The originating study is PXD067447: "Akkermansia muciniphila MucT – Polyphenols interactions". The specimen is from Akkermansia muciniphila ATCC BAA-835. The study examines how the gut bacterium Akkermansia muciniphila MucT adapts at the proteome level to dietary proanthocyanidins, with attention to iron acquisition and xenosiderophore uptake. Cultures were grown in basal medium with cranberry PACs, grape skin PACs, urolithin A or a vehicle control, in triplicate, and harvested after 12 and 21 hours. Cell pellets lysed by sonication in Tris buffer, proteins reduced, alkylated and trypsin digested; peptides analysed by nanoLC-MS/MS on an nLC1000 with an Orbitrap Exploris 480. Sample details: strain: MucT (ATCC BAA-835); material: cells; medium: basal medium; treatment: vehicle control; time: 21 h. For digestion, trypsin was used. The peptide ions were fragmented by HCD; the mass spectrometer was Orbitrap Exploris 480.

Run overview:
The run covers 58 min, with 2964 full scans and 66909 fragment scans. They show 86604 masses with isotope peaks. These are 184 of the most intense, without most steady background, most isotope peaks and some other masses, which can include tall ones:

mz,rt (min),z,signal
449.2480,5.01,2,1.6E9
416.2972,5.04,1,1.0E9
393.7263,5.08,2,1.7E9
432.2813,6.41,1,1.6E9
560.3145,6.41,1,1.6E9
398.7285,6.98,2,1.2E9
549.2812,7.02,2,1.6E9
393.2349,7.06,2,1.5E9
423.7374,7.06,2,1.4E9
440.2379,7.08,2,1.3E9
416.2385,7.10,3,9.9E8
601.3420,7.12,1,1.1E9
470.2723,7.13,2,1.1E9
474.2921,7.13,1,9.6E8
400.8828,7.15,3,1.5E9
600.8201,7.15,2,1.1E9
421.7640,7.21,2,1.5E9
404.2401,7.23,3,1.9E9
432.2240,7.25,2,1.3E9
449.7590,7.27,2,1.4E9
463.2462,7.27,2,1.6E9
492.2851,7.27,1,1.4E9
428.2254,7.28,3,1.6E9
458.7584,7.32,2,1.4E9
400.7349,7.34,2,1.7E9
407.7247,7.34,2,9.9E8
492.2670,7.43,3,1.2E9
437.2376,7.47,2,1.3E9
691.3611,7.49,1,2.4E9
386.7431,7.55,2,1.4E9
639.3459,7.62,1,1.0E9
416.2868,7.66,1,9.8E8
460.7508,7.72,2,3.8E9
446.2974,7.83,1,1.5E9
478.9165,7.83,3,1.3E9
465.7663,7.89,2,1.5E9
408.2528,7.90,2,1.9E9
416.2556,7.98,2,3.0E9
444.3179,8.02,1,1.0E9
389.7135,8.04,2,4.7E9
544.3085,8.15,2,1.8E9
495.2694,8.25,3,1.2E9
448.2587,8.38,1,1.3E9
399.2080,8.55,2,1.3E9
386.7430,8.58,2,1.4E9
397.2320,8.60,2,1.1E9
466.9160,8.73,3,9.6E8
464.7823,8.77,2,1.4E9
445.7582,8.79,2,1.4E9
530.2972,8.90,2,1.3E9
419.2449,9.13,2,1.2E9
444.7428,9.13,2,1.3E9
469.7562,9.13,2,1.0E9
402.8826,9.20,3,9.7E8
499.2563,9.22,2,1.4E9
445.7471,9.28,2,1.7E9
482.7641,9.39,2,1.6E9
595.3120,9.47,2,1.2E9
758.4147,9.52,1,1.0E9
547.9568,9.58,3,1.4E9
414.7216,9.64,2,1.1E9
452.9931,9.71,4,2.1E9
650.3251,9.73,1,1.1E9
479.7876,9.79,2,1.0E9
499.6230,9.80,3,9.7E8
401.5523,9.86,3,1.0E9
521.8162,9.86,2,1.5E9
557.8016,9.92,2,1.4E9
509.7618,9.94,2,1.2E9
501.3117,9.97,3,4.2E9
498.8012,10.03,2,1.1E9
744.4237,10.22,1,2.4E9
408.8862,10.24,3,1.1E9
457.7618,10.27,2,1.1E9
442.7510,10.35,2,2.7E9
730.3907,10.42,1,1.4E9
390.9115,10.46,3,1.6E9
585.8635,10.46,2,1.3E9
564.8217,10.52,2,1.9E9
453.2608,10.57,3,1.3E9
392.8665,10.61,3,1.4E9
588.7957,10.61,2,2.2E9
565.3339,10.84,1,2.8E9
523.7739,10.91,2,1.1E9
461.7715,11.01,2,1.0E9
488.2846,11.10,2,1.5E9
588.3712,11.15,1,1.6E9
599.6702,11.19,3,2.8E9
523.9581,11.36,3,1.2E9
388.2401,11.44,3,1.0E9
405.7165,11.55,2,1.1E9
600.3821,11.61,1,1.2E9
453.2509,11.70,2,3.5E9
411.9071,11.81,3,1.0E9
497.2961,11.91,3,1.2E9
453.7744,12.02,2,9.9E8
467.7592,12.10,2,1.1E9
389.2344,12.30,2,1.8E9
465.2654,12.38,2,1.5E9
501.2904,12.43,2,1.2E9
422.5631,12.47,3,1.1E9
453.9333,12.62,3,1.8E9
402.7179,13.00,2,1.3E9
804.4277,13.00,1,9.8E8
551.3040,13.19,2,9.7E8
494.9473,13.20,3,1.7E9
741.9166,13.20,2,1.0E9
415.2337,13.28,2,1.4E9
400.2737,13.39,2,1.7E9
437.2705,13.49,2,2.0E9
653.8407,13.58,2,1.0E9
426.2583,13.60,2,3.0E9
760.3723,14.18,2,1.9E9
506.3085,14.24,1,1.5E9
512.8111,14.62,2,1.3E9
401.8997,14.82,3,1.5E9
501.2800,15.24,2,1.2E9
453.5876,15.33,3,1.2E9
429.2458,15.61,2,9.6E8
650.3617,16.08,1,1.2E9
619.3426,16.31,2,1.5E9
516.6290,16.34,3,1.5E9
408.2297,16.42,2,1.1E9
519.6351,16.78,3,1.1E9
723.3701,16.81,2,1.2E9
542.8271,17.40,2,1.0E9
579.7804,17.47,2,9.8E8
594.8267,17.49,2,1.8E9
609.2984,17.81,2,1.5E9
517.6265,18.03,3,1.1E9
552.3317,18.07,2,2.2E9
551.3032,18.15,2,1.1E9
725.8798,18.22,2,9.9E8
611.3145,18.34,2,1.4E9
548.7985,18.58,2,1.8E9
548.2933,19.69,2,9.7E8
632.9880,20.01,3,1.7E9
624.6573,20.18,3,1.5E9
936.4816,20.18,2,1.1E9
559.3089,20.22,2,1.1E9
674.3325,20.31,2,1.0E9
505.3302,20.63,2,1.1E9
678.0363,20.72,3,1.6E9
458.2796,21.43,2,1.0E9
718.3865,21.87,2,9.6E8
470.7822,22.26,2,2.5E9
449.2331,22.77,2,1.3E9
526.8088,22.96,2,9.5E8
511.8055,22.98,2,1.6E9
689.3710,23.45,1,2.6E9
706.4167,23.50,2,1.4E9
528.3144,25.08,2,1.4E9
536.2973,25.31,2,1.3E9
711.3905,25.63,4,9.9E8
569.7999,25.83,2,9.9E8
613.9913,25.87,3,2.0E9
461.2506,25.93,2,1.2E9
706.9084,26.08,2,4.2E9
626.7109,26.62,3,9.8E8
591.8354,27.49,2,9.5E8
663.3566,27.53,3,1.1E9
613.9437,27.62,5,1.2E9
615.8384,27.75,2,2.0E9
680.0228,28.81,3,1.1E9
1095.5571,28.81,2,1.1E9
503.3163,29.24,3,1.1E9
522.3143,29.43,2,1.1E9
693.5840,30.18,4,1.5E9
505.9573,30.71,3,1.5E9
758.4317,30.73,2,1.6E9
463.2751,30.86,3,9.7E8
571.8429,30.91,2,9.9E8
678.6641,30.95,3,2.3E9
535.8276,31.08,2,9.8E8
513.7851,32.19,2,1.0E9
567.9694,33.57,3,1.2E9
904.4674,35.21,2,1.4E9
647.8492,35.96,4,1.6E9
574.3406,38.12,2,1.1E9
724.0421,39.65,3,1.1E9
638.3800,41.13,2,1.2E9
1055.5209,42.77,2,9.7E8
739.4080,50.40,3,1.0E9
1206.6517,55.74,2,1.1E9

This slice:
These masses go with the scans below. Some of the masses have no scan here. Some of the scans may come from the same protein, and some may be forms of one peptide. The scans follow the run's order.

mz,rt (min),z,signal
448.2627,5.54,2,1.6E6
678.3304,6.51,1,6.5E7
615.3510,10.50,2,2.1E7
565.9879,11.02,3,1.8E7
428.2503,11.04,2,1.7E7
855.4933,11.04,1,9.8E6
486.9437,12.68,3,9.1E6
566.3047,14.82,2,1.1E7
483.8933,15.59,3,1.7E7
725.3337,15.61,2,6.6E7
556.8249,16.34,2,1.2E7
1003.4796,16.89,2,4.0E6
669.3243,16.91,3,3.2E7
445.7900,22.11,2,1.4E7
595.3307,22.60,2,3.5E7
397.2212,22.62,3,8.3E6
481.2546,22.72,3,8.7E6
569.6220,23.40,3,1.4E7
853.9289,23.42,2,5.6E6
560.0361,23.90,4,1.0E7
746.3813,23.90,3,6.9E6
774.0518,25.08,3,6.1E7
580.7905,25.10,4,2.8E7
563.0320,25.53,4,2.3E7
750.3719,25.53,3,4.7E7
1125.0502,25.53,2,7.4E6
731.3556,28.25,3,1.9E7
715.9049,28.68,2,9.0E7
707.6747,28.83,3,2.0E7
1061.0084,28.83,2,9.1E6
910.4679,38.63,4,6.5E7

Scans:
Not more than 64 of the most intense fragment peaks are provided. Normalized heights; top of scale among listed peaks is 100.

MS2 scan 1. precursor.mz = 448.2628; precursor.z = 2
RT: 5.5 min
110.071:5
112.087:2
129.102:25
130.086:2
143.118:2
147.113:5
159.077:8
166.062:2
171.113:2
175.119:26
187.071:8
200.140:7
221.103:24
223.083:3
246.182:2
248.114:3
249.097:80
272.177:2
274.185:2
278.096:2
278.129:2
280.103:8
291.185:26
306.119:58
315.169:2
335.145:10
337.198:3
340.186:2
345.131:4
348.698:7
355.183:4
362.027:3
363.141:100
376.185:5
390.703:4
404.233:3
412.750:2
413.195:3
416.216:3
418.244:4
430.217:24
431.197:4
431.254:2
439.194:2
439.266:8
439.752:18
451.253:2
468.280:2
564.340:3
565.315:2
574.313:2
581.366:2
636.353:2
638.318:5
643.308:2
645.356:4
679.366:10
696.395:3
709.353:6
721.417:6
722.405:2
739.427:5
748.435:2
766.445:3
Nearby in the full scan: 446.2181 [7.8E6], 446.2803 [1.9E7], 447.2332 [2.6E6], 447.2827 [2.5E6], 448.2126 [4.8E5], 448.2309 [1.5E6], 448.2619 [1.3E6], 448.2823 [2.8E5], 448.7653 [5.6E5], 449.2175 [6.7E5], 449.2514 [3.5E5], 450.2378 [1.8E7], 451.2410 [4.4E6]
Interpretation: AKDLHRR
Estimated confidence: 90%
Protein: Excinuclease ABC C subunit domain protein (Amuc_1237, B2URH7)
What each peak is: 175.119 y1 | 468.280 y3 | 581.366 y4 | 291.185 y4^2+ | 696.395 y5 | 348.698 y5^2+ | 412.750 y6^2+ | 200.140 b2 | 315.169 b3 | 565.315 b5 | 721.417 b6 | 451.253 y3-NH3 | 564.340 y4-NH3 | 679.366 y5-NH3 | 340.186 y5-NH3^2+ | 404.233 y6-NH3^2+ | 439.266 p-H2O^2+ | 439.752 p-NH3^2+ | 110.071 Imm-H | 112.087 Imm-R-NH3

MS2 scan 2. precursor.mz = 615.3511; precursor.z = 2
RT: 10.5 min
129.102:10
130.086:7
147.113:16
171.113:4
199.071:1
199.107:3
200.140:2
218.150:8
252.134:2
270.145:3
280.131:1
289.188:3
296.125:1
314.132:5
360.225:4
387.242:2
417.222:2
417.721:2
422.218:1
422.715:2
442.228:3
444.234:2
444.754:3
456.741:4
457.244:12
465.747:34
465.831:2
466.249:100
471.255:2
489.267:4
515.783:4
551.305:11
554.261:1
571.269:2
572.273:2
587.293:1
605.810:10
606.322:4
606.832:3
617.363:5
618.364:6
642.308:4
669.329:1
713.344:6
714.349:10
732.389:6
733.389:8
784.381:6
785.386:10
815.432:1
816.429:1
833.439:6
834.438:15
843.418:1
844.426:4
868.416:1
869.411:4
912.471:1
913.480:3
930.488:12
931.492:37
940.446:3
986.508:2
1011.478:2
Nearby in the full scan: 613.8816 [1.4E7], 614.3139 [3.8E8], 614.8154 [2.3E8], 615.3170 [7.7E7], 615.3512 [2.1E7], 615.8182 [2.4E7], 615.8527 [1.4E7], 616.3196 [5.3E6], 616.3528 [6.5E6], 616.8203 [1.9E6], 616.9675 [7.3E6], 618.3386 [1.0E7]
Interpretation: unassigned

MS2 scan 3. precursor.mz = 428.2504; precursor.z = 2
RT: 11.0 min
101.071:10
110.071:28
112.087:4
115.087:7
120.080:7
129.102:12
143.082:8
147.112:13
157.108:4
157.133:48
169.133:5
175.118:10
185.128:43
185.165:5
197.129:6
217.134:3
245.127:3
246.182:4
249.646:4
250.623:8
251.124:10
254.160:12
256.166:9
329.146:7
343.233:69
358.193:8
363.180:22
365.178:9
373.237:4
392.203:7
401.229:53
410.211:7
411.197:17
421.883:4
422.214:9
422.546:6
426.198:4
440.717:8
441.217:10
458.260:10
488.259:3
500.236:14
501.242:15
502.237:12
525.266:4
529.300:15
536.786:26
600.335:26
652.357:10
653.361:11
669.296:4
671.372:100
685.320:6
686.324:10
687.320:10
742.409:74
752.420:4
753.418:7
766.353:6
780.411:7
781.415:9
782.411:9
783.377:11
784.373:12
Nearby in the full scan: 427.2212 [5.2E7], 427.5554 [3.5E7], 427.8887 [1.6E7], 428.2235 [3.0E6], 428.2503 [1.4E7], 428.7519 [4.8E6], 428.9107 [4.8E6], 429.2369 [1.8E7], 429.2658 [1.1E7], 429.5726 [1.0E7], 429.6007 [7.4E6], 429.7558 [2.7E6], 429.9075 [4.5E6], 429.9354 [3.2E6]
Interpretation: IAAAADPVK
Estimated confidence: 99%
Protein: Oxidoreductase domain protein (Amuc_2166, B2UPU5)
What each peak is: 147.112 y1 | 246.182 y2 | 343.233 y3 | 458.260 y4 | 529.300 y5 | 600.335 y6 | 671.372 y7 | 742.409 y8 | 185.128 b2 | 256.166 b3 | 129.102 y1-H2O | 653.361 y7-H2O | 157.133 a2 | 115.087 int(AA-CO) | 143.082 int(AA) | 169.133 int(PV-CO) | 197.129 int(PV) | 329.146 int(AAAD)
Probably mixed in: RPFPPGQHGMR, charge 3, m/z 427.22; its peaks: 175.118 y1 | 254.160 b2 | 363.180 y3 | 401.229 b3 | 500.236 y4 | 652.357 b6 | 685.320 y6 | 780.411 b7

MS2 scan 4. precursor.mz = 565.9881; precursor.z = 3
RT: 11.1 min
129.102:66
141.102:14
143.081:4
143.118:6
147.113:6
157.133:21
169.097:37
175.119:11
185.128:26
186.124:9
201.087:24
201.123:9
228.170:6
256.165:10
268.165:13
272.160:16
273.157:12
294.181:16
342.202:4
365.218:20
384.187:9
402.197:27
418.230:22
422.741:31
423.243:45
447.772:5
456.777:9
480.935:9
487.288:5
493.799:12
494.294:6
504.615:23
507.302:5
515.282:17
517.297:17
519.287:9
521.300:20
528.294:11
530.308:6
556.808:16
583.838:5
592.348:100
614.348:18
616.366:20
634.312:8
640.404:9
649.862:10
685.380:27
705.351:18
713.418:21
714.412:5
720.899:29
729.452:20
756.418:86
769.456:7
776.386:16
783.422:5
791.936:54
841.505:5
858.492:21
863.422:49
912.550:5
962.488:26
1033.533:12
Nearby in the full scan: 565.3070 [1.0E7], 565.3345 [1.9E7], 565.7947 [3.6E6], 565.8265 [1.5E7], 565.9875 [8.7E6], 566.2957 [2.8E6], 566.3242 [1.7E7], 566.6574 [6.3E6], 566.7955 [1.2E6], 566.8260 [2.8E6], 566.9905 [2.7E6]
Interpretation: IAAAADPVKQRTEAVR
Estimated confidence: 99%
Protein: Oxidoreductase domain protein (Amuc_2166, B2UPU5)
What each peak is: 175.119 y1 | 592.348 y10^2+ | 649.862 y11^2+ | 685.380 y12^2+ | 720.899 y13^2+ | 480.935 y13^3+ | 756.418 y14^2+ | 504.615 y14^3+ | 791.936 y15^2+ | 528.294 y15^3+ | 185.128 b2 | 256.165 b3 | 583.838 y10-NH3^2+ | 783.422 y15-NH3^2+ | 157.133 a2 | 228.170 a3
Probably mixed in: SGKEIVVKAEA, charge 2, m/z 565.83; its peaks: 273.157 b3 | 402.197 b4 | 418.230 y4 | 515.282 b5 | 517.297 y5 | 614.348 b6 | 616.366 y6 | 713.418 b7 | 729.452 y7 | 858.492 y8 | 912.550 b9

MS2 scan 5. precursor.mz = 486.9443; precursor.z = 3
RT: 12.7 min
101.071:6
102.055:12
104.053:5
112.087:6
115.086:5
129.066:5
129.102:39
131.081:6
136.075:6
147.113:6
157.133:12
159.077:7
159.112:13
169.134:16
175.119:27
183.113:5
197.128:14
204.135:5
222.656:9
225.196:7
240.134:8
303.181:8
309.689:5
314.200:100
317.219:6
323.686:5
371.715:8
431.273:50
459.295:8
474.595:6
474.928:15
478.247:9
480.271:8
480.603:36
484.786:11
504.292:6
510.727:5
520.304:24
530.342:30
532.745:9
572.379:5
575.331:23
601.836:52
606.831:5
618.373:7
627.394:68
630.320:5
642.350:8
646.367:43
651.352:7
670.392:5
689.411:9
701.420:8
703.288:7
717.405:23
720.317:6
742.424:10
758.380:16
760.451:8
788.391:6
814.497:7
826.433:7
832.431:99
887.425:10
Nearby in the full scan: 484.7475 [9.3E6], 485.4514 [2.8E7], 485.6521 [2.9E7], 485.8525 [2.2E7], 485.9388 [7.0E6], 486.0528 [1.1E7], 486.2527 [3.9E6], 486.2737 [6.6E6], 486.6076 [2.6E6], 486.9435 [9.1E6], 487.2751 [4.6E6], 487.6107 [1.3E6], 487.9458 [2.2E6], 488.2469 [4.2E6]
Interpretation: YRIAAAADPVKQR
Estimated confidence: 99%
Protein: Oxidoreductase domain protein (Amuc_2166, B2UPU5)
What each peak is: 175.119 y1 | 303.181 y2 | 431.273 y3 | 530.342 y4 | 627.394 y5 | 314.200 y5^2+ | 742.424 y6 | 371.715 y6^2+ | 504.292 b4 | 575.331 b5 | 646.367 b6 | 323.686 b6^2+ | 717.405 b7 | 832.431 b8 | 618.373 a6 | 689.411 a7 | 169.134 int(PV-CO) | 197.128 int(PV) | 101.071 Imm-Q | 112.087 Imm-R-NH3 | 136.075 Imm-Y

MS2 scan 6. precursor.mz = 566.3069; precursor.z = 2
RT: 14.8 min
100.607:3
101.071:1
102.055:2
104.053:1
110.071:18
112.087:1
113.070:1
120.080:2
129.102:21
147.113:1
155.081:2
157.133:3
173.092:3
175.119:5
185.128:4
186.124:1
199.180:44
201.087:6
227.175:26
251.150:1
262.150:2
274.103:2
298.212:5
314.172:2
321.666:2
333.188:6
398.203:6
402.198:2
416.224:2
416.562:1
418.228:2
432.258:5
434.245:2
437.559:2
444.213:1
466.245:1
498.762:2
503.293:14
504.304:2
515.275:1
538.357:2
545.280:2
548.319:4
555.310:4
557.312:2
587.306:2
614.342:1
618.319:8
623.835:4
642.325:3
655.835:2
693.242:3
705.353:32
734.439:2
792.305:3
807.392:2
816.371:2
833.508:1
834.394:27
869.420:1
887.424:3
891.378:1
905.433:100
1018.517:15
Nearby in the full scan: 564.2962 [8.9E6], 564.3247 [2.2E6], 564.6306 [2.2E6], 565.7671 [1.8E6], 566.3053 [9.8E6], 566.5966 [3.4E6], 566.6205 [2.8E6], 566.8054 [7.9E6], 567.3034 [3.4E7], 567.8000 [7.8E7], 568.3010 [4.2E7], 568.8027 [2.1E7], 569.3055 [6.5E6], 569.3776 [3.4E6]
Interpretation: ILAESDAVASR
Estimated confidence: 99%
Protein: Excinuclease ABC C subunit domain protein (Amuc_1237, B2URH7)
What each peak is: 175.119 y1 | 262.150 y2 | 333.188 y3 | 432.258 y4 | 503.293 y5 | 618.319 y6 | 705.353 y7 | 834.394 y8 | 905.433 y9 | 1018.517 y10 | 227.175 b2 | 298.212 b3 | 887.424 y9-H2O | 444.213 y9-H2O^2+ | 199.180 a2 | 157.133 int(LA-CO) | 173.092 int(AE-CO) | 185.128 int(LA) | 201.087 int(AE) | 274.103 int(SDA) | 314.172 int(LAE) | 102.055 Imm-E | 112.087 Imm-R-NH3

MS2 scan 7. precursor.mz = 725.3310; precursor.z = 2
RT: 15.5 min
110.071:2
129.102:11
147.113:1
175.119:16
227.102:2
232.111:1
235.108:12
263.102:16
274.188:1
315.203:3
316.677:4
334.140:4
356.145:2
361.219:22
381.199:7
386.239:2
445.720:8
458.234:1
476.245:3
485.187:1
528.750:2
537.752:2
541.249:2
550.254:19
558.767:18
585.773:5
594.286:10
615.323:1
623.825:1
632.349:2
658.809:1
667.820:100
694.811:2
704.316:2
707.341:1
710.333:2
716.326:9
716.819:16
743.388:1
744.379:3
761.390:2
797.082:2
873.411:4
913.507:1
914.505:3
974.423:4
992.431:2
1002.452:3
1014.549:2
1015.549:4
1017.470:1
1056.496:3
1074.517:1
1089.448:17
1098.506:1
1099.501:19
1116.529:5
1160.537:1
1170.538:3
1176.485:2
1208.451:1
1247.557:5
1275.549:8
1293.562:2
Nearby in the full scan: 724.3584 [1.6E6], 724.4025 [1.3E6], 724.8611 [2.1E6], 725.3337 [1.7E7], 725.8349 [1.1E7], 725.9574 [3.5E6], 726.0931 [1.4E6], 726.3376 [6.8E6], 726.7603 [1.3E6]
Interpretation: DFAPEEERDSVR
Estimated confidence: 90%
Protein: Oxidoreductase domain protein (Amuc_2166, B2UPU5)
What each peak is: 175.119 y1 | 274.188 y2 | 361.219 y3 | 476.245 y4 | 632.349 y5 | 761.390 y6 | 381.199 y6^2+ | 445.720 y7^2+ | 1116.529 y9 | 558.767 y9^2+ | 594.286 y10^2+ | 667.820 y11^2+ | 263.102 b2 | 334.140 b3 | 974.423 b8 | 1089.448 b9 | 1176.485 b10 | 1275.549 b11 | 458.234 y4-H2O | 615.323 y5-NH3 | 873.411 y7-NH3 | 1002.452 y8-NH3 | 1099.501 y9-NH3 | 550.254 y9-NH3^2+ | 1170.538 y10-NH3 | 585.773 y10-NH3^2+ | 658.809 y11-H2O^2+ | 235.108 a2 | 1247.557 a11 | 716.326 p-H2O^2+ | 716.819 p-NH3^2+ | 227.102 int(PE) | 356.145 int(PEE) | 485.187 int(PEEE)

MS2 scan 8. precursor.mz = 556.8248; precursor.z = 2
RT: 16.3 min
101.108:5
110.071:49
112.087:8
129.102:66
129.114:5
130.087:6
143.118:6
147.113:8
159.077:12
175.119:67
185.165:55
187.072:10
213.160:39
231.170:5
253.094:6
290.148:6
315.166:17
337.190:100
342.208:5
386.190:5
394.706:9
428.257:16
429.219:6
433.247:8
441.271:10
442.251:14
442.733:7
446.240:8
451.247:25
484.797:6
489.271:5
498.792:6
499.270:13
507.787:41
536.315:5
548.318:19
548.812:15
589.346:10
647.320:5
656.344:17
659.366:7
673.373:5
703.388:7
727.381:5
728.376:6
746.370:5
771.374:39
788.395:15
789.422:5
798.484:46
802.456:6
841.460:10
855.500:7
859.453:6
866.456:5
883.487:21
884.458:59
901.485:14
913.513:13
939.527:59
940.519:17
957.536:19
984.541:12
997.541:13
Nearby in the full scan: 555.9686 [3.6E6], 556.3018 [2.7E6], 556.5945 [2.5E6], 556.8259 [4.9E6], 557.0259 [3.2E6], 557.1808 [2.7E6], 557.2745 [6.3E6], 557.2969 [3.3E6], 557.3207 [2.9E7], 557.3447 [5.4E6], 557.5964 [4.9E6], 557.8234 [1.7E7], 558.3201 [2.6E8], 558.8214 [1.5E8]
Interpretation: KADPASIAAIR
Estimated confidence: 90%
Protein: Excinuclease ABC C subunit domain protein (Amuc_1237, B2URH7)
What each peak is: 175.119 y1 | 798.484 y8 | 913.513 y9 | 984.541 y10 | 315.166 b3 | 101.108 a1 | 548.318 p-NH3^2+ | 112.087 Imm-R-NH3 | 129.114 Imm-R

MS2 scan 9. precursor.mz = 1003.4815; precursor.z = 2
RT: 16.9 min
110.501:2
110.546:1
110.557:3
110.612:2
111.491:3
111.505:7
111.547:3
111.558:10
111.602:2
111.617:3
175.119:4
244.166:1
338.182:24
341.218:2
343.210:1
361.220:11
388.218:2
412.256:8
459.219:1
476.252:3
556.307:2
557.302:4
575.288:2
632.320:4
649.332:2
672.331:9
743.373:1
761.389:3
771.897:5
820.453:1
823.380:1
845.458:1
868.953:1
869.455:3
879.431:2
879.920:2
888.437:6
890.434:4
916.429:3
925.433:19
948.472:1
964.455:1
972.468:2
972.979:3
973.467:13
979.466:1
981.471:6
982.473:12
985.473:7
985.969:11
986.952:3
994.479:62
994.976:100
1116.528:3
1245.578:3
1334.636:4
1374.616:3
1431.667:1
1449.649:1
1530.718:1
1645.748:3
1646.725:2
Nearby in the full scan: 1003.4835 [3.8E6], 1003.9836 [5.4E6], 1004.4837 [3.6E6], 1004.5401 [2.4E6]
Relative to scan 7, the neutral mass is about 556.30 Da heavier. Recurring here: that scan's y1, y3, y4 and y6. Shifted by that mass: that scan's b3 to 890.434 (b8 here), b8 to 1530.718 (b13 here), b9 to 1645.748 (b14 here).
Interpretation: TEAVRDFAPEEERDSVR
Estimated confidence: 99%
Protein: Oxidoreductase domain protein (Amuc_2166, B2UPU5)
What each peak is: 175.119 y1 | 361.220 y3 | 476.252 y4 | 761.389 y6 | 1334.636 y11 | 1449.649 y12 | 888.437 y15^2+ | 557.302 b5 | 672.331 b6 | 890.434 b8 | 1116.528 b10 | 1245.578 b11 | 1374.616 b12 | 1530.718 b13 | 1645.748 b14 | 823.380 b14^2+ | 916.429 b16^2+ | 343.210 y3-H2O | 459.219 y4-NH3 | 743.373 y6-H2O | 1431.667 y12-H2O | 879.431 y15-H2O^2+ | 879.920 y15-NH3^2+ | 994.479 p-H2O^2+ | 994.976 p-NH3^2+

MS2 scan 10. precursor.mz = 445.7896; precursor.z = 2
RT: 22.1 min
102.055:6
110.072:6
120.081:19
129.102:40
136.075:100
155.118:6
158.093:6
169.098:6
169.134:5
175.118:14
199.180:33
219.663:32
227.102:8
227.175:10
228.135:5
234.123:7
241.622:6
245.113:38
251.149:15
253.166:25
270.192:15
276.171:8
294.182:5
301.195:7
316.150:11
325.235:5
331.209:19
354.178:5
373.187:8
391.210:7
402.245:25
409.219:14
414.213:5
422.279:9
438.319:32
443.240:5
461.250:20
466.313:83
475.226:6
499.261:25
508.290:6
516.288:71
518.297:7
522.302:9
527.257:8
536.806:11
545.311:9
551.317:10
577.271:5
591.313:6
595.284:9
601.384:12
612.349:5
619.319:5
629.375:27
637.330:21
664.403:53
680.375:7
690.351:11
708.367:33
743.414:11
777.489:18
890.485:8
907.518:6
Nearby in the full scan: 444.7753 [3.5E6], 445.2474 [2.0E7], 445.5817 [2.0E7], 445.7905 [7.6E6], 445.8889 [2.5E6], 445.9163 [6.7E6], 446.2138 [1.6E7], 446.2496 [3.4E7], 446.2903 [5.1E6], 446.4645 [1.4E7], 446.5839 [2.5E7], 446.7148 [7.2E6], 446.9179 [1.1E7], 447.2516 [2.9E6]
Interpretation: LLLEKFK
Estimated confidence: 90%
Protein: Excinuclease ABC C subunit domain protein (Amuc_1237, B2URH7)
What each peak is: 294.182 y2 | 422.279 y3 | 551.317 y4 | 664.403 y5 | 777.489 y6 | 227.175 b2 | 129.102 y1-H2O | 276.171 y2-H2O | 199.180 a2 | 102.055 Imm-E | 120.081 Imm-F
Probably mixed in: IHSAIDALNAGVR, charge 3, m/z 446.25; its peaks: 175.118 y1 | 251.149 b2 | 331.209 y3 | 402.245 y4 | 409.219 b4 | 516.288 y5 | 522.302 b5 | 629.375 y6 | 637.330 b6 | 708.367 b7

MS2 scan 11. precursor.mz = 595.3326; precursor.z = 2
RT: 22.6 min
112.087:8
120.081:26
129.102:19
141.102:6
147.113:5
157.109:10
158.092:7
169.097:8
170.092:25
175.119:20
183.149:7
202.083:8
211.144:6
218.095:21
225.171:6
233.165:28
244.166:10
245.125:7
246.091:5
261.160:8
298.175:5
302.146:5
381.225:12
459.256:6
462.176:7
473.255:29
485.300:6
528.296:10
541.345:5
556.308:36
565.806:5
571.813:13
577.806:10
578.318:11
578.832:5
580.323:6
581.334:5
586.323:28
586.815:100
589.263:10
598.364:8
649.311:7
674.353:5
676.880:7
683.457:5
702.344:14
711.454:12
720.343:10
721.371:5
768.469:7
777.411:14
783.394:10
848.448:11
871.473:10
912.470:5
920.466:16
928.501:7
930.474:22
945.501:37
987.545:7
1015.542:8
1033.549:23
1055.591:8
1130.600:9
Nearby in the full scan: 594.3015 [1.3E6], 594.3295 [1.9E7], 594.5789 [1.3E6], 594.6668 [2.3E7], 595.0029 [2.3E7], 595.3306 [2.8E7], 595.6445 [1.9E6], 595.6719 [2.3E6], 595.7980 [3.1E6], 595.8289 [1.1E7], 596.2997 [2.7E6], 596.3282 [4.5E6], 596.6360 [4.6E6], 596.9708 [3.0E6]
Interpretation: RLSLAGIGCGSR
Estimated confidence: 90%
Protein: Oxidoreductase domain protein (Amuc_2166, B2UPU5)
What each peak is: 175.119 y1 | 649.311 y7 | 720.343 y8 | 920.466 y10 | 1033.549 y11 | 541.345 b5 | 598.364 b6 | 711.454 b7 | 768.469 b8 | 871.473 b9 | 928.501 b10 | 1015.542 b11 | 157.109 y1-H2O | 158.092 y1-NH3 | 245.125 y2-NH3 | 302.146 y3-NH3 | 462.176 y5-NH3 | 702.344 y8-H2O | 581.334 b6-NH3 | 683.457 a7 | 987.545 a11 | 586.323 p-H2O^2+ | 586.815 p-NH3^2+ | 112.087 Imm-R-NH3

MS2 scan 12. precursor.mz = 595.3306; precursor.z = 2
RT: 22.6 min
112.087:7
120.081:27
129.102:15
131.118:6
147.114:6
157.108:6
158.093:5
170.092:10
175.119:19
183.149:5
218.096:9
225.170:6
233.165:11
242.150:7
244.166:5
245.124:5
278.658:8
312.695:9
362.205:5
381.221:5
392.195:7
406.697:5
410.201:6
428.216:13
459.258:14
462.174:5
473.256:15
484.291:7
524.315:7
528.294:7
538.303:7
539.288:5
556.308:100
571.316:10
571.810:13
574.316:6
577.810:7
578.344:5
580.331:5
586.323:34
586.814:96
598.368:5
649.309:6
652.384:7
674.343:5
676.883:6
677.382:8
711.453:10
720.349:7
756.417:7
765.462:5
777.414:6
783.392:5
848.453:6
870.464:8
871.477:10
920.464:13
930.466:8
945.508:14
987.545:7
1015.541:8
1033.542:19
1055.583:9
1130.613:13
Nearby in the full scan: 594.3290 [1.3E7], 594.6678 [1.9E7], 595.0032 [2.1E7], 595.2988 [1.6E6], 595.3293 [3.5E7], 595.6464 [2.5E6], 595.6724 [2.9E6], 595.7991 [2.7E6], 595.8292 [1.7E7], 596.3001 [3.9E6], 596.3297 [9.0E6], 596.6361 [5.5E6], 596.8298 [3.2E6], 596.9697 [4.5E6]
Same precursor as scan 11 and at about the same time. Recurring here: scan 11's b7, b9, b11, y1, y7, y8, y10 and y11.
Interpretation: RLSLAGIGCGSR
Estimated confidence: 99%
Protein: Oxidoreductase domain protein (Amuc_2166, B2UPU5)
What each peak is: 175.119 y1 | 649.309 y7 | 720.349 y8 | 920.464 y10 | 1033.542 y11 | 598.368 b6 | 711.453 b7 | 871.477 b9 | 1015.541 b11 | 157.108 y1-H2O | 158.093 y1-NH3 | 245.124 y2-NH3 | 462.174 y5-NH3 | 524.315 b5-NH3 | 987.545 a11 | 586.323 p-H2O^2+ | 586.814 p-NH3^2+ | 112.087 Imm-R-NH3
Probably mixed in: IQKNPALFNSLPPSQK, charge 3, m/z 594.67; its peaks: 147.114 y1 | 242.150 b2 | 362.205 y3 | 459.258 y4 | 484.291 b4 | 556.308 y5 | 765.462 b7 | 870.464 y8

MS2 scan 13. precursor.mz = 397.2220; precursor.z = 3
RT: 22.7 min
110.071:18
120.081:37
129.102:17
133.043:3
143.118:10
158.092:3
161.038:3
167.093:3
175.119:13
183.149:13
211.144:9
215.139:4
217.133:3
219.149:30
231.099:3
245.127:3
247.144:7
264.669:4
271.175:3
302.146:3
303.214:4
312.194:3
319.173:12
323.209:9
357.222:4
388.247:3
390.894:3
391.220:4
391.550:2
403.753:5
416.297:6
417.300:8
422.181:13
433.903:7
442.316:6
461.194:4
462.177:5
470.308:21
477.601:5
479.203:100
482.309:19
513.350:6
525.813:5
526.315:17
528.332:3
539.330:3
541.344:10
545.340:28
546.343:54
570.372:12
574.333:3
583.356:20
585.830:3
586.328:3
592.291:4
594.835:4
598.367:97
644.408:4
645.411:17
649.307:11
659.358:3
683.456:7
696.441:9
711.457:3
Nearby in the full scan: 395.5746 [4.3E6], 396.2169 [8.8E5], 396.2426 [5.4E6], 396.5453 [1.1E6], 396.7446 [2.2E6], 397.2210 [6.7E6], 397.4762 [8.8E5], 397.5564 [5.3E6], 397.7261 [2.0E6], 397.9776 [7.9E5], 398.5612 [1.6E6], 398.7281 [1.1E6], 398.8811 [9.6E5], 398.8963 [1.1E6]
Same neutral mass as scan 12, in a different charge state and at about the same time. The peaks in common include scan 12's b6, b7, y1 and y7.
Interpretation: RLSLAGIGCGSR
Estimated confidence: 99%
Protein: Oxidoreductase domain protein (Amuc_2166, B2UPU5)
What each peak is: 175.119 y1 | 319.173 y3 | 422.181 y4 | 479.203 y5 | 592.291 y6 | 649.307 y7 | 357.222 b3 | 470.308 b4 | 541.344 b5 | 271.175 b5^2+ | 598.367 b6 | 711.457 b7 | 158.092 y1-NH3 | 245.127 y2-NH3 | 302.146 y3-NH3 | 461.194 y5-H2O | 462.177 y5-NH3 | 231.099 y5-H2O^2+ | 442.316 a4 | 513.350 a5 | 570.372 a6 | 683.456 a7 | 391.220 p-H2O^3+ | 133.043 int(GC-CO) | 161.038 int(GC)

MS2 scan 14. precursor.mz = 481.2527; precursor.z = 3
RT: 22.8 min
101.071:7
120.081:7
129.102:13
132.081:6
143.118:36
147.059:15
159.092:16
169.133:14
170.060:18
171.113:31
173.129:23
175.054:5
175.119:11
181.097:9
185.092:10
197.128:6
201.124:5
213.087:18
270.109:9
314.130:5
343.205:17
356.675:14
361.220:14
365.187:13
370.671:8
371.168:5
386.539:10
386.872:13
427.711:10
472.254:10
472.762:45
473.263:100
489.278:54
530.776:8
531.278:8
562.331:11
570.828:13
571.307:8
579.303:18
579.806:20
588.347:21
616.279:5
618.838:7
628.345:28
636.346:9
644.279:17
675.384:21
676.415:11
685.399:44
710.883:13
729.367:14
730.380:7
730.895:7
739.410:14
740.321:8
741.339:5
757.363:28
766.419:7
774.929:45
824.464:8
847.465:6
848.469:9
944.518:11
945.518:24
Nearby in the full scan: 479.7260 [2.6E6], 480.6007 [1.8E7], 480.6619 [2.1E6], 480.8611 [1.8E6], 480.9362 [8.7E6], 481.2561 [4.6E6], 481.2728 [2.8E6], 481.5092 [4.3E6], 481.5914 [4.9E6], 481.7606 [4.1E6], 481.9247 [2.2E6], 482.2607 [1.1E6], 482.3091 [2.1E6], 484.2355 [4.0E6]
Interpretation: WDDRAIPVQSVR
Estimated confidence: 90%
Protein: beta-N-acetylhexosaminidase (Amuc_1815, B2UN22)
What each peak is: 175.119 y1 | 361.220 y3 | 489.278 y4 | 588.347 y5 | 685.399 y6 | 343.205 y6^2+ | 570.828 y10^2+ | 628.345 y11^2+ | 644.279 b5 | 757.363 b6 | 427.711 b7^2+ | 472.254 y4-NH3 | 314.130 b5-NH3^2+ | 370.671 b6-NH3^2+ | 729.367 a6 | 101.071 Imm-Q | 159.092 Imm-W

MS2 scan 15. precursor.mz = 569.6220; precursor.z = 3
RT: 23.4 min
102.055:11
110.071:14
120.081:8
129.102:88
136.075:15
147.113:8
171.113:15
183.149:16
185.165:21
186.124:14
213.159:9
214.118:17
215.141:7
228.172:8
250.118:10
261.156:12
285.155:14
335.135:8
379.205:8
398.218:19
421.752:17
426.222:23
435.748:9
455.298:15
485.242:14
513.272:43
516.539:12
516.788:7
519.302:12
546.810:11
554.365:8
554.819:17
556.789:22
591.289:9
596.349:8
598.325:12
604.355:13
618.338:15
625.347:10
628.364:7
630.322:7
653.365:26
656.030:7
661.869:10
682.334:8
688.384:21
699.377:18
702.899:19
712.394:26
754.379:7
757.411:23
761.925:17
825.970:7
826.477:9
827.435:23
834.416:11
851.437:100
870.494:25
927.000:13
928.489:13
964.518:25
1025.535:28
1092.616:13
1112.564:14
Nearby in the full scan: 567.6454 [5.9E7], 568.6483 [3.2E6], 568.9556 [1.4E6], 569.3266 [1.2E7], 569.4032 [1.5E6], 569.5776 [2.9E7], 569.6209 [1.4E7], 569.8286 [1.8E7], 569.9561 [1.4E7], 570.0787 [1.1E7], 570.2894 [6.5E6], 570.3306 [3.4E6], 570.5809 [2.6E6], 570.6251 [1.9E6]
Interpretation: LGNYFSPTGATLSNHK
Estimated confidence: 98%
Protein: Excinuclease ABC C subunit domain protein (Amuc_1237, B2URH7)
What each peak is: 147.113 y1 | 398.218 y3 | 485.242 y4 | 598.325 y5 | 699.377 y6 | 827.435 y8 | 928.489 y9 | 1025.535 y10 | 513.272 y10^2+ | 1112.564 y11 | 556.789 y11^2+ | 630.322 y12^2+ | 171.113 b2 | 285.155 b3 | 129.102 y1-H2O | 335.135 int(GNY) | 110.071 Imm-H | 120.081 Imm-F | 136.075 Imm-Y
Probably mixed in: KKELEELVNVKIPENLHNK, charge 4, m/z 569.33; its peaks: 261.156 y2 | 628.364 b5 | 754.379 y6 | 757.411 b6 | 851.437 y7 | 870.494 b7 | 964.518 y8 | 1092.616 y9

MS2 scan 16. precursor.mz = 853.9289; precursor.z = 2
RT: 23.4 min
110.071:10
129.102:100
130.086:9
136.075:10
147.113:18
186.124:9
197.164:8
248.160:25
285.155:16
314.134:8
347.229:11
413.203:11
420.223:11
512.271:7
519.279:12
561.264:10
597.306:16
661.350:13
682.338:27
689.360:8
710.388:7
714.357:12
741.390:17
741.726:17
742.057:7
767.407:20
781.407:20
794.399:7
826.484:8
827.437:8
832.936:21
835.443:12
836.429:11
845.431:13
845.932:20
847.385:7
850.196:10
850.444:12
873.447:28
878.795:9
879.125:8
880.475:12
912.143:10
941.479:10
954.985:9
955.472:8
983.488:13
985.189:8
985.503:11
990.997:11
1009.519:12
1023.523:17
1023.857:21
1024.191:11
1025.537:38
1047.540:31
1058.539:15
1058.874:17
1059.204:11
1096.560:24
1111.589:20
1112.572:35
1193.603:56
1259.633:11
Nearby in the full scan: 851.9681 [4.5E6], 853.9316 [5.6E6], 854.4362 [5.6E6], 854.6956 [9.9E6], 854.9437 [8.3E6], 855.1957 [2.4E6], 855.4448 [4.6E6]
The same neutral mass as scan 15, in a different charge state and at about the same time. The peaks in common include scan 15's b3, y1, y8, y10 and y11.
Interpretation: LGNYFSPTGATLSNHK
Estimated confidence: 90%
Protein: Excinuclease ABC C subunit domain protein (Amuc_1237, B2URH7)
What each peak is: 147.113 y1 | 827.437 y8 | 1025.537 y10 | 1112.572 y11 | 1259.633 y12 | 285.155 b3 | 129.102 y1-H2O | 130.086 y1-NH3 | 110.071 Imm-H | 136.075 Imm-Y
Probably mixed in: KIGYHDWIRLHNPDYGKKPSEVVYGDVTK, charge 4, m/z 854.44; its peaks: 248.160 y2 | 347.229 y3 | 519.279 y5 | 682.338 y6 | 714.357 b6 | 781.407 y7 | 880.475 y8 | 1009.519 y9 | 1193.603 y11

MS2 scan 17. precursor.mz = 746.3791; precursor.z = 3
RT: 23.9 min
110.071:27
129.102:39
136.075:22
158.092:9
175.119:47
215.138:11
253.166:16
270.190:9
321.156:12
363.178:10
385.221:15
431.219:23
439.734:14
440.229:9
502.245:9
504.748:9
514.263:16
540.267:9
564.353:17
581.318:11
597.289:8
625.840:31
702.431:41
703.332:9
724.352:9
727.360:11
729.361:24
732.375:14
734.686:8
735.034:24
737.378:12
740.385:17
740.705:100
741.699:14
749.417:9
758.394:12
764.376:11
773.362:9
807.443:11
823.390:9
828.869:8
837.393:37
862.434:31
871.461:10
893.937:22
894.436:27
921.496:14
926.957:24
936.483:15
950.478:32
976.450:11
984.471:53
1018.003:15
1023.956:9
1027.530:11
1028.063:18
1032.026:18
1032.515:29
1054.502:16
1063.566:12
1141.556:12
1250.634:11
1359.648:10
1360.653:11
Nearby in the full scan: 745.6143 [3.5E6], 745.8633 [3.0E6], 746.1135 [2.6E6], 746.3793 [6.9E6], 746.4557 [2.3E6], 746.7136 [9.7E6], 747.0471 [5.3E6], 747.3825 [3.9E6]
Interpretation: IRDEAHRFANGYNELLYR
Estimated confidence: 99%
Protein: Excinuclease ABC C subunit domain protein (Amuc_1237, B2URH7)
What each peak is: 175.119 y1 | 564.353 y4 | 807.443 y6 | 1027.530 y8 | 1141.556 y9 | 1359.648 y11 | 758.394 y12^2+ | 862.434 y14^2+ | 926.957 y15^2+ | 984.471 y16^2+ | 270.190 b2 | 385.221 b3 | 514.263 b4 | 439.734 b7^2+ | 837.393 b14^2+ | 893.937 b15^2+ | 950.478 b16^2+ | 1032.026 b17^2+ | 158.092 y1-NH3 | 321.156 y2-NH3 | 253.166 b2-NH3 | 431.219 b7-NH3^2+ | 504.748 b8-NH3^2+ | 540.267 b9-NH3^2+ | 597.289 b10-NH3^2+ | 828.869 b14-NH3^2+ | 740.385 p-H2O^3+ | 740.705 p-NH3^3+ | 110.071 Imm-H | 136.075 Imm-Y | 894.436 b15^2+ M+1 | 1360.653 y11 M+1

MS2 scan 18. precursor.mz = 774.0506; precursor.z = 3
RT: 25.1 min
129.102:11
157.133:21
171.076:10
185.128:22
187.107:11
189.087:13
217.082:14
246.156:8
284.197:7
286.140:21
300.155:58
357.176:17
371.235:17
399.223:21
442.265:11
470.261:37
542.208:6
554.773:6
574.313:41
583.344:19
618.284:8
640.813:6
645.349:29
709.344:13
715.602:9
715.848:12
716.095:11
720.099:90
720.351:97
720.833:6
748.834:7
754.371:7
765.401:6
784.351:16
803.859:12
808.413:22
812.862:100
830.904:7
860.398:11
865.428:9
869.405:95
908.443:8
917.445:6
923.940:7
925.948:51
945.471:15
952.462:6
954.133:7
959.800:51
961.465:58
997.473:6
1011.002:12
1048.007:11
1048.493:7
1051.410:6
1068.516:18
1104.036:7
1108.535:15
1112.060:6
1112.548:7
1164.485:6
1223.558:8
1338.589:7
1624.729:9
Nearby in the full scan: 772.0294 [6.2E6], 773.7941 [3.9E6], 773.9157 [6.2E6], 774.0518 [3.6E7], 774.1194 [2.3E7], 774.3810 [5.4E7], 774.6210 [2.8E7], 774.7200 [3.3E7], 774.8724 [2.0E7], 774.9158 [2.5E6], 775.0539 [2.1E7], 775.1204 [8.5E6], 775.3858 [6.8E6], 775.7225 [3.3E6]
Interpretation: LADVAIIGTQDDYHYAPC(pam)RK
Estimated confidence: 70%
Protein: Oxidoreductase domain protein (Amuc_2166, B2UPU5), if the peptide is right
What each peak is: 574.313 y4 | 645.349 y5 | 808.413 y6 | 945.471 y7 | 1108.535 y8 | 554.773 y8^2+ | 1223.558 y9 | 1338.589 y10 | 784.351 y12^2+ | 1624.729 y13 | 812.862 y13^2+ | 869.405 y14^2+ | 925.948 y15^2+ | 961.465 y16^2+ | 1011.002 y17^2+ | 1068.516 y18^2+ | 1104.036 y19^2+ | 185.128 b2 | 300.155 b3 | 399.223 b4 | 470.261 b5 | 583.344 b6 | 129.102 y1-H2O | 803.859 y13-H2O^2+ | 860.398 y14-H2O^2+ | 952.462 y16-H2O^2+ | 157.133 a2 | 442.265 a5 | 284.197 int(VAI) | 286.140 int(ADV) | 357.176 int(ADVA)

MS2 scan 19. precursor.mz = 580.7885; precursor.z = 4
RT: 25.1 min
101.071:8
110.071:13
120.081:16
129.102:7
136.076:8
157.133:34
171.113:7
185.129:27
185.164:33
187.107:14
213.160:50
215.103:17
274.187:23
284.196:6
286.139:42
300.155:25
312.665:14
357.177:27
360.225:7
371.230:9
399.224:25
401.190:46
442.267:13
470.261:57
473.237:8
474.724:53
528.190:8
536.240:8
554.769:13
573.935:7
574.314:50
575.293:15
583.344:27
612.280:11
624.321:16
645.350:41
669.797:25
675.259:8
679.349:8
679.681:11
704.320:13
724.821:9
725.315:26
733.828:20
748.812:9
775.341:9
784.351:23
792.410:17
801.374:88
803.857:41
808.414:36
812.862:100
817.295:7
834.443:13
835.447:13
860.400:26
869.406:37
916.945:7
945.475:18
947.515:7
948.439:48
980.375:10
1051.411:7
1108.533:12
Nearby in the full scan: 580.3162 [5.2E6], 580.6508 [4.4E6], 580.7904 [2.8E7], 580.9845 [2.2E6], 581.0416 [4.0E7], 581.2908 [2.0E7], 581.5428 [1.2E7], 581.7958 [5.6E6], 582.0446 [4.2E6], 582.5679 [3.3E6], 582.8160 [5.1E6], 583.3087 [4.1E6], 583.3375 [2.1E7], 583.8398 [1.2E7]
Interpretation: LADVAIIGTQDDYHYAPC(pam)RK
Estimated confidence: 70%
Protein: Oxidoreductase domain protein (Amuc_2166, B2UPU5), if the peptide is right
What each peak is: 574.314 y4 | 645.350 y5 | 808.414 y6 | 945.475 y7 | 473.237 y7^2+ | 1108.533 y8 | 554.769 y8^2+ | 612.280 y9^2+ | 669.797 y10^2+ | 733.828 y11^2+ | 784.351 y12^2+ | 812.862 y13^2+ | 869.406 y14^2+ | 185.129 b2 | 300.155 b3 | 399.224 b4 | 470.261 b5 | 583.344 b6 | 129.102 y1-H2O | 724.821 y11-H2O^2+ | 725.315 y11-NH3^2+ | 775.341 y12-H2O^2+ | 803.857 y13-H2O^2+ | 860.400 y14-H2O^2+ | 916.945 y15-H2O^2+ | 157.133 a2 | 371.230 a4 | 442.267 a5 | 171.113 int(VA) | 187.107 int(DV-CO) | 215.103 int(DV) | 284.196 int(VAI) | 286.139 int(ADV) | 357.177 int(ADVA) | 101.071 Imm-Q | 110.071 Imm-H | 136.076 Imm-Y

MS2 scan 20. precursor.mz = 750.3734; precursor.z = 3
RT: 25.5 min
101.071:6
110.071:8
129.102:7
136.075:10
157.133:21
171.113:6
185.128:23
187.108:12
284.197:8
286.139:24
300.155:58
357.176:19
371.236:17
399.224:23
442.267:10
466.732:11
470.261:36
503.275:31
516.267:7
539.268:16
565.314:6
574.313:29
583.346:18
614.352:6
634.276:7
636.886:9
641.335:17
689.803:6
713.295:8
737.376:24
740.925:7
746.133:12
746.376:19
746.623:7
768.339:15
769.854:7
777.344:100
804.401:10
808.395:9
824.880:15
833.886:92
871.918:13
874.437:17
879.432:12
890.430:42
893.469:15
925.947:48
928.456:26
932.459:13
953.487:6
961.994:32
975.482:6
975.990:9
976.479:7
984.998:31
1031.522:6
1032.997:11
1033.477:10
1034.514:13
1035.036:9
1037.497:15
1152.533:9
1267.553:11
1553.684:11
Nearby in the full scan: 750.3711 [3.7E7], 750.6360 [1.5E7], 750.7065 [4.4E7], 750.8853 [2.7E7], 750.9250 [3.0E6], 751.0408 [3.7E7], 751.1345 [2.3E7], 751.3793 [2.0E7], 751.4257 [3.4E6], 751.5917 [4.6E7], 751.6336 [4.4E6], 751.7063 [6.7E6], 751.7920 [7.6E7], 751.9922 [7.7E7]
Interpretation: LADVAIIGTQDDYHYAPCRK
Estimated confidence: 99%
Protein: Oxidoreductase domain protein (Amuc_2166, B2UPU5)
What each peak is: 503.275 y4 | 574.313 y5 | 737.376 y6 | 874.437 y7 | 1037.497 y8 | 1152.533 y9 | 1267.553 y10 | 634.276 y10^2+ | 1553.684 y13 | 777.344 y13^2+ | 833.886 y14^2+ | 890.430 y15^2+ | 925.947 y16^2+ | 975.482 y17^2+ | 1032.997 y18^2+ | 185.128 b2 | 300.155 b3 | 399.224 b4 | 470.261 b5 | 583.346 b6 | 129.102 y1-H2O | 689.803 y11-NH3^2+ | 768.339 y13-H2O^2+ | 824.880 y14-H2O^2+ | 157.133 a2 | 442.267 a5 | 171.113 int(VA) | 284.197 int(VAI) | 286.139 int(ADV) | 357.176 int(ADVA) | 101.071 Imm-Q | 110.071 Imm-H | 136.075 Imm-Y | 975.990 y17^2+ M+1
Probably mixed in: QRQEVYQVLLEQRDHPTANEVYQR, charge 4, m/z 750.63; its peaks: 641.335 b5 | 804.401 b6 | 808.395 y6 | 879.432 y7 | 932.459 b7 | 1031.522 b8

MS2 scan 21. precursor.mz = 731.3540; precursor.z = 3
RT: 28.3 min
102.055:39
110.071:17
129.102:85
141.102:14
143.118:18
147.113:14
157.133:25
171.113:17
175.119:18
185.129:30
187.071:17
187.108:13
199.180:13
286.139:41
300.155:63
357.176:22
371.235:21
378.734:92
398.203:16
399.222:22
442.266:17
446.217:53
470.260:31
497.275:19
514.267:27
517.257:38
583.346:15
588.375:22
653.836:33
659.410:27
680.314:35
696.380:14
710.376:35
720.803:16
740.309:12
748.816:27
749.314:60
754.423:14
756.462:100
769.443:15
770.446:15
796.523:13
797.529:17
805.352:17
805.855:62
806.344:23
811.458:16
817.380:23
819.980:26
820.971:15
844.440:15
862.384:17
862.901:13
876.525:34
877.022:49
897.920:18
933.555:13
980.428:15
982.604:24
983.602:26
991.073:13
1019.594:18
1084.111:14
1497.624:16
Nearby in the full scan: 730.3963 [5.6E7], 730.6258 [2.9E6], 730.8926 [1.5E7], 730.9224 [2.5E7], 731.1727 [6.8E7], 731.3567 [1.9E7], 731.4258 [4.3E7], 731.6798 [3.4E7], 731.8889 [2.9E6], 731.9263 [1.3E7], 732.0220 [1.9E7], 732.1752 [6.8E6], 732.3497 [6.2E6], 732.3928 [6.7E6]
Compared with scan 20, the neutral mass is about 57.06 Da lighter. Recurring here: scan 20's b2, b3, b4, b5 and b6. Shifted by that mass: scan 20's y4 to 446.217 (y3 here), y5 to 517.257 (y4 here), y6 to 680.314 (y5 here), y7 to 817.380 (y6 here), y8 to 980.428 (y7 here).
Interpretation: LADVAIIGTQDDYHYAPC(pam)R
Estimated confidence: 75%
Protein: Oxidoreductase domain protein (Amuc_2166, B2UPU5), if the peptide is right
What each peak is: 175.119 y1 | 446.217 y3 | 517.257 y4 | 680.314 y5 | 817.380 y6 | 980.428 y7 | 748.816 y12^2+ | 805.352 y13^2+ | 185.129 b2 | 300.155 b3 | 399.222 b4 | 470.260 b5 | 583.346 b6 | 740.309 y12-NH3^2+ | 157.133 a2 | 442.266 a5 | 286.139 int(ADV) | 357.176 int(ADVA) | 110.071 Imm-H

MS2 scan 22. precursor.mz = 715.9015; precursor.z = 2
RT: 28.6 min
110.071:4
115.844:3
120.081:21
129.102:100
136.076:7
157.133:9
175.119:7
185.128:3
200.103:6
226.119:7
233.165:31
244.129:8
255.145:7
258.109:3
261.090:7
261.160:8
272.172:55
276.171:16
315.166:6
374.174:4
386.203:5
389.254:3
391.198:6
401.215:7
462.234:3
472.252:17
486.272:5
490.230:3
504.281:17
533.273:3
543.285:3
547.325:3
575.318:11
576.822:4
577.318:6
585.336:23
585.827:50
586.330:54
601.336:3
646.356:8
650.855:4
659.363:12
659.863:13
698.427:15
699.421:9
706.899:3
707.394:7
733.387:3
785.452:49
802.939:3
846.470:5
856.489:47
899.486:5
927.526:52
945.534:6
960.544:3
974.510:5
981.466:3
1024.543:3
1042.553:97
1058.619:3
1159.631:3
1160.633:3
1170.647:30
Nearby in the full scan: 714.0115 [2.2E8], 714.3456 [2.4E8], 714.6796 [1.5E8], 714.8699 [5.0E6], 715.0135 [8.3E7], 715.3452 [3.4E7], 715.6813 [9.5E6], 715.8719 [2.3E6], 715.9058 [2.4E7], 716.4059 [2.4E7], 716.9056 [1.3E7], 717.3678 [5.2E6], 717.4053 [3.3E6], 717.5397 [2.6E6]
Interpretation: LFKDAASLLAEPR
Estimated confidence: 99%
Protein: Oxidoreductase domain protein (Amuc_2166, B2UPU5)
What each peak is: 175.119 y1 | 272.172 y2 | 401.215 y3 | 472.252 y4 | 585.336 y5 | 698.427 y6 | 785.452 y7 | 856.489 y8 | 927.526 y9 | 1042.553 y10 | 1170.647 y11 | 585.827 y11^2+ | 659.363 y12^2+ | 261.160 b2 | 389.254 b3 | 504.281 b4 | 575.318 b5 | 646.356 b6 | 733.387 b7 | 846.470 b8 | 1159.631 b11 | 255.145 y2-NH3 | 1024.543 y10-H2O | 576.822 y11-H2O^2+ | 577.318 y11-NH3^2+ | 486.272 b4-H2O | 315.166 b6-NH3^2+ | 233.165 a2 | 547.325 a5 | 706.899 p-H2O^2+ | 707.394 p-NH3^2+ | 157.133 int(LA-CO) | 185.128 int(LA) | 244.129 int(KD) | 258.109 int(DAA) | 276.171 int(FK) | 386.203 int(KDAA) | 391.198 int(FKD) | 462.234 int(FKDA) | 120.081 Imm-F | 586.330 y11^2+ M+1 | 659.863 y12^2+ M+1 | 1160.633 b11 M+1

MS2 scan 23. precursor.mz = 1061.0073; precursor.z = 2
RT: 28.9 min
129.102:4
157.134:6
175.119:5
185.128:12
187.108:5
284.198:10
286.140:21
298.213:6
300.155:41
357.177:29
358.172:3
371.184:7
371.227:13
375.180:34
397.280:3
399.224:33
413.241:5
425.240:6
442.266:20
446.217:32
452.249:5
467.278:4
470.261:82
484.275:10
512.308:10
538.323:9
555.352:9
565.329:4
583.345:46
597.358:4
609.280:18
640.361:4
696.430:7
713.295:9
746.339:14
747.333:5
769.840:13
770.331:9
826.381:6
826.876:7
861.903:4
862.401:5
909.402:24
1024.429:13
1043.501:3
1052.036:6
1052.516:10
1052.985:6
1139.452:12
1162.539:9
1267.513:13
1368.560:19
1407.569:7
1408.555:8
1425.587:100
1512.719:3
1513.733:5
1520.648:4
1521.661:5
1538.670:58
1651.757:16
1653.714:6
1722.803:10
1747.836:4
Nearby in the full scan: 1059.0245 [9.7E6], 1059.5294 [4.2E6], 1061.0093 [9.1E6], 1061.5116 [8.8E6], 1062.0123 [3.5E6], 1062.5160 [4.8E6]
Against scan 20, the neutral mass is about 128.10 Da lighter. Shared peaks include that scan's b2, b3, b4, b5 and b6. Moved by the same mass: that scan's y4 to 375.180 (y3 here), y5 to 446.217 (y4 here), y6 to 609.280 (y5 here), y7 to 746.339 (y6 here), y8 to 909.402 (y7 here).
Interpretation: LADVAIIGTQDDYHYAPCR
Estimated confidence: 99%
Protein: Oxidoreductase domain protein (Amuc_2166, B2UPU5)
What each peak is: 175.119 y1 | 375.180 y3 | 446.217 y4 | 609.280 y5 | 746.339 y6 | 909.402 y7 | 1024.429 y8 | 1139.452 y9 | 1267.513 y10 | 1368.560 y11 | 1425.587 y12 | 713.295 y12^2+ | 1538.670 y13 | 769.840 y13^2+ | 1651.757 y14 | 826.381 y14^2+ | 1722.803 y15 | 861.903 y15^2+ | 185.128 b2 | 300.155 b3 | 399.224 b4 | 470.261 b5 | 583.345 b6 | 696.430 b7 | 1512.719 b14 | 1407.569 y12-H2O | 1408.555 y12-NH3 | 1520.648 y13-H2O | 452.249 b5-H2O | 565.329 b6-H2O | 157.134 a2 | 371.227 a4 | 442.266 a5 | 555.352 a6 | 284.198 int(VAI) | 286.140 int(ADV) | 298.213 int(AII) | 357.177 int(ADVA) | 397.280 int(VAII) | 826.876 y14^2+ M+1 | 862.401 y15^2+ M+1 | 1513.733 b14 M+1 | 1521.661 y13-H2O M+1

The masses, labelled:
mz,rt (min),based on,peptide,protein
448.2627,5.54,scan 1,AKDLHRR,Excinuclease ABC C subunit domain protein (B2URH7)
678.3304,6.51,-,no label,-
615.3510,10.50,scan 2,no label,-
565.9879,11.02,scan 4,IAAAADPVKQRTEAVR,Oxidoreductase domain protein (B2UPU5)
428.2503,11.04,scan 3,IAAAADPVK,Oxidoreductase domain protein (B2UPU5)
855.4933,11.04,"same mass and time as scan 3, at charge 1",IAAAADPVK,Oxidoreductase domain protein (B2UPU5)
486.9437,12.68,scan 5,YRIAAAADPVKQR,Oxidoreductase domain protein (B2UPU5)
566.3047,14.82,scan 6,ILAESDAVASR,Excinuclease ABC C subunit domain protein (B2URH7)
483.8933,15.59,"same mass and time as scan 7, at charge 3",DFAPEEERDSVR,Oxidoreductase domain protein (B2UPU5)
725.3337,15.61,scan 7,DFAPEEERDSVR,Oxidoreductase domain protein (B2UPU5)
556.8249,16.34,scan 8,KADPASIAAIR,Excinuclease ABC C subunit domain protein (B2URH7)
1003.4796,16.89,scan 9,TEAVRDFAPEEERDSVR,Oxidoreductase domain protein (B2UPU5)
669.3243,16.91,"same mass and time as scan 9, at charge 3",TEAVRDFAPEEERDSVR,Oxidoreductase domain protein (B2UPU5)
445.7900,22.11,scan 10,LLLEKFK,Excinuclease ABC C subunit domain protein (B2URH7)
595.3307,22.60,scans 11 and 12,RLSLAGIGCGSR,Oxidoreductase domain protein (B2UPU5)
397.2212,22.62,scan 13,RLSLAGIGCGSR,Oxidoreductase domain protein (B2UPU5)
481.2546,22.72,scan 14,WDDRAIPVQSVR,beta-N-acetylhexosaminidase (B2UN22)
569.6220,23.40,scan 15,LGNYFSPTGATLSNHK,Excinuclease ABC C subunit domain protein (B2URH7)
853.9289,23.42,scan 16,LGNYFSPTGATLSNHK,Excinuclease ABC C subunit domain protein (B2URH7)
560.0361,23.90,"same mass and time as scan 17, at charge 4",IRDEAHRFANGYNELLYR,Excinuclease ABC C subunit domain protein (B2URH7)
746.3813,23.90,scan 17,IRDEAHRFANGYNELLYR,Excinuclease ABC C subunit domain protein (B2URH7)
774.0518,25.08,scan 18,LADVAIIGTQDDYHYAPC(pam)RK (uncertain),"Oxidoreductase domain protein (B2UPU5), if the peptide is right"
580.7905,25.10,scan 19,LADVAIIGTQDDYHYAPC(pam)RK (uncertain),"Oxidoreductase domain protein (B2UPU5), if the peptide is right"
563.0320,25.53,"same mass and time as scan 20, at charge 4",LADVAIIGTQDDYHYAPCRK,Oxidoreductase domain protein (B2UPU5)
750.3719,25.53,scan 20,LADVAIIGTQDDYHYAPCRK,Oxidoreductase domain protein (B2UPU5)
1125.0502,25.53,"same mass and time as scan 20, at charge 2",LADVAIIGTQDDYHYAPCRK,Oxidoreductase domain protein (B2UPU5)
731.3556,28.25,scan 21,LADVAIIGTQDDYHYAPC(pam)R (uncertain),"Oxidoreductase domain protein (B2UPU5), if the peptide is right"
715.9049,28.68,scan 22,LFKDAASLLAEPR,Oxidoreductase domain protein (B2UPU5)
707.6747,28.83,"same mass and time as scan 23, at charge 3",LADVAIIGTQDDYHYAPCR,Oxidoreductase domain protein (B2UPU5)
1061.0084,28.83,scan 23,LADVAIIGTQDDYHYAPCR,Oxidoreductase domain protein (B2UPU5)
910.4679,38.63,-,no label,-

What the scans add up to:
- Scans 1, 6, 8, 10, 15, 16 and 17: 6 peptides of Excinuclease ABC C subunit domain protein (Amuc_1237, B2URH7). These scans cover residues 14-36, 320-330, 417-434, 455-461 and 468-478 of its 498 residues.
- Scans 3, 4, 5, 7, 9, 11, 12, 13, 20, 22 and 23: 9 peptides of Oxidoreductase domain protein (Amuc_2166, B2UPU5). These scans cover residues 6-17 and 32-94 of its 440 residues. Scans 18, 19 and 21 may belong here too.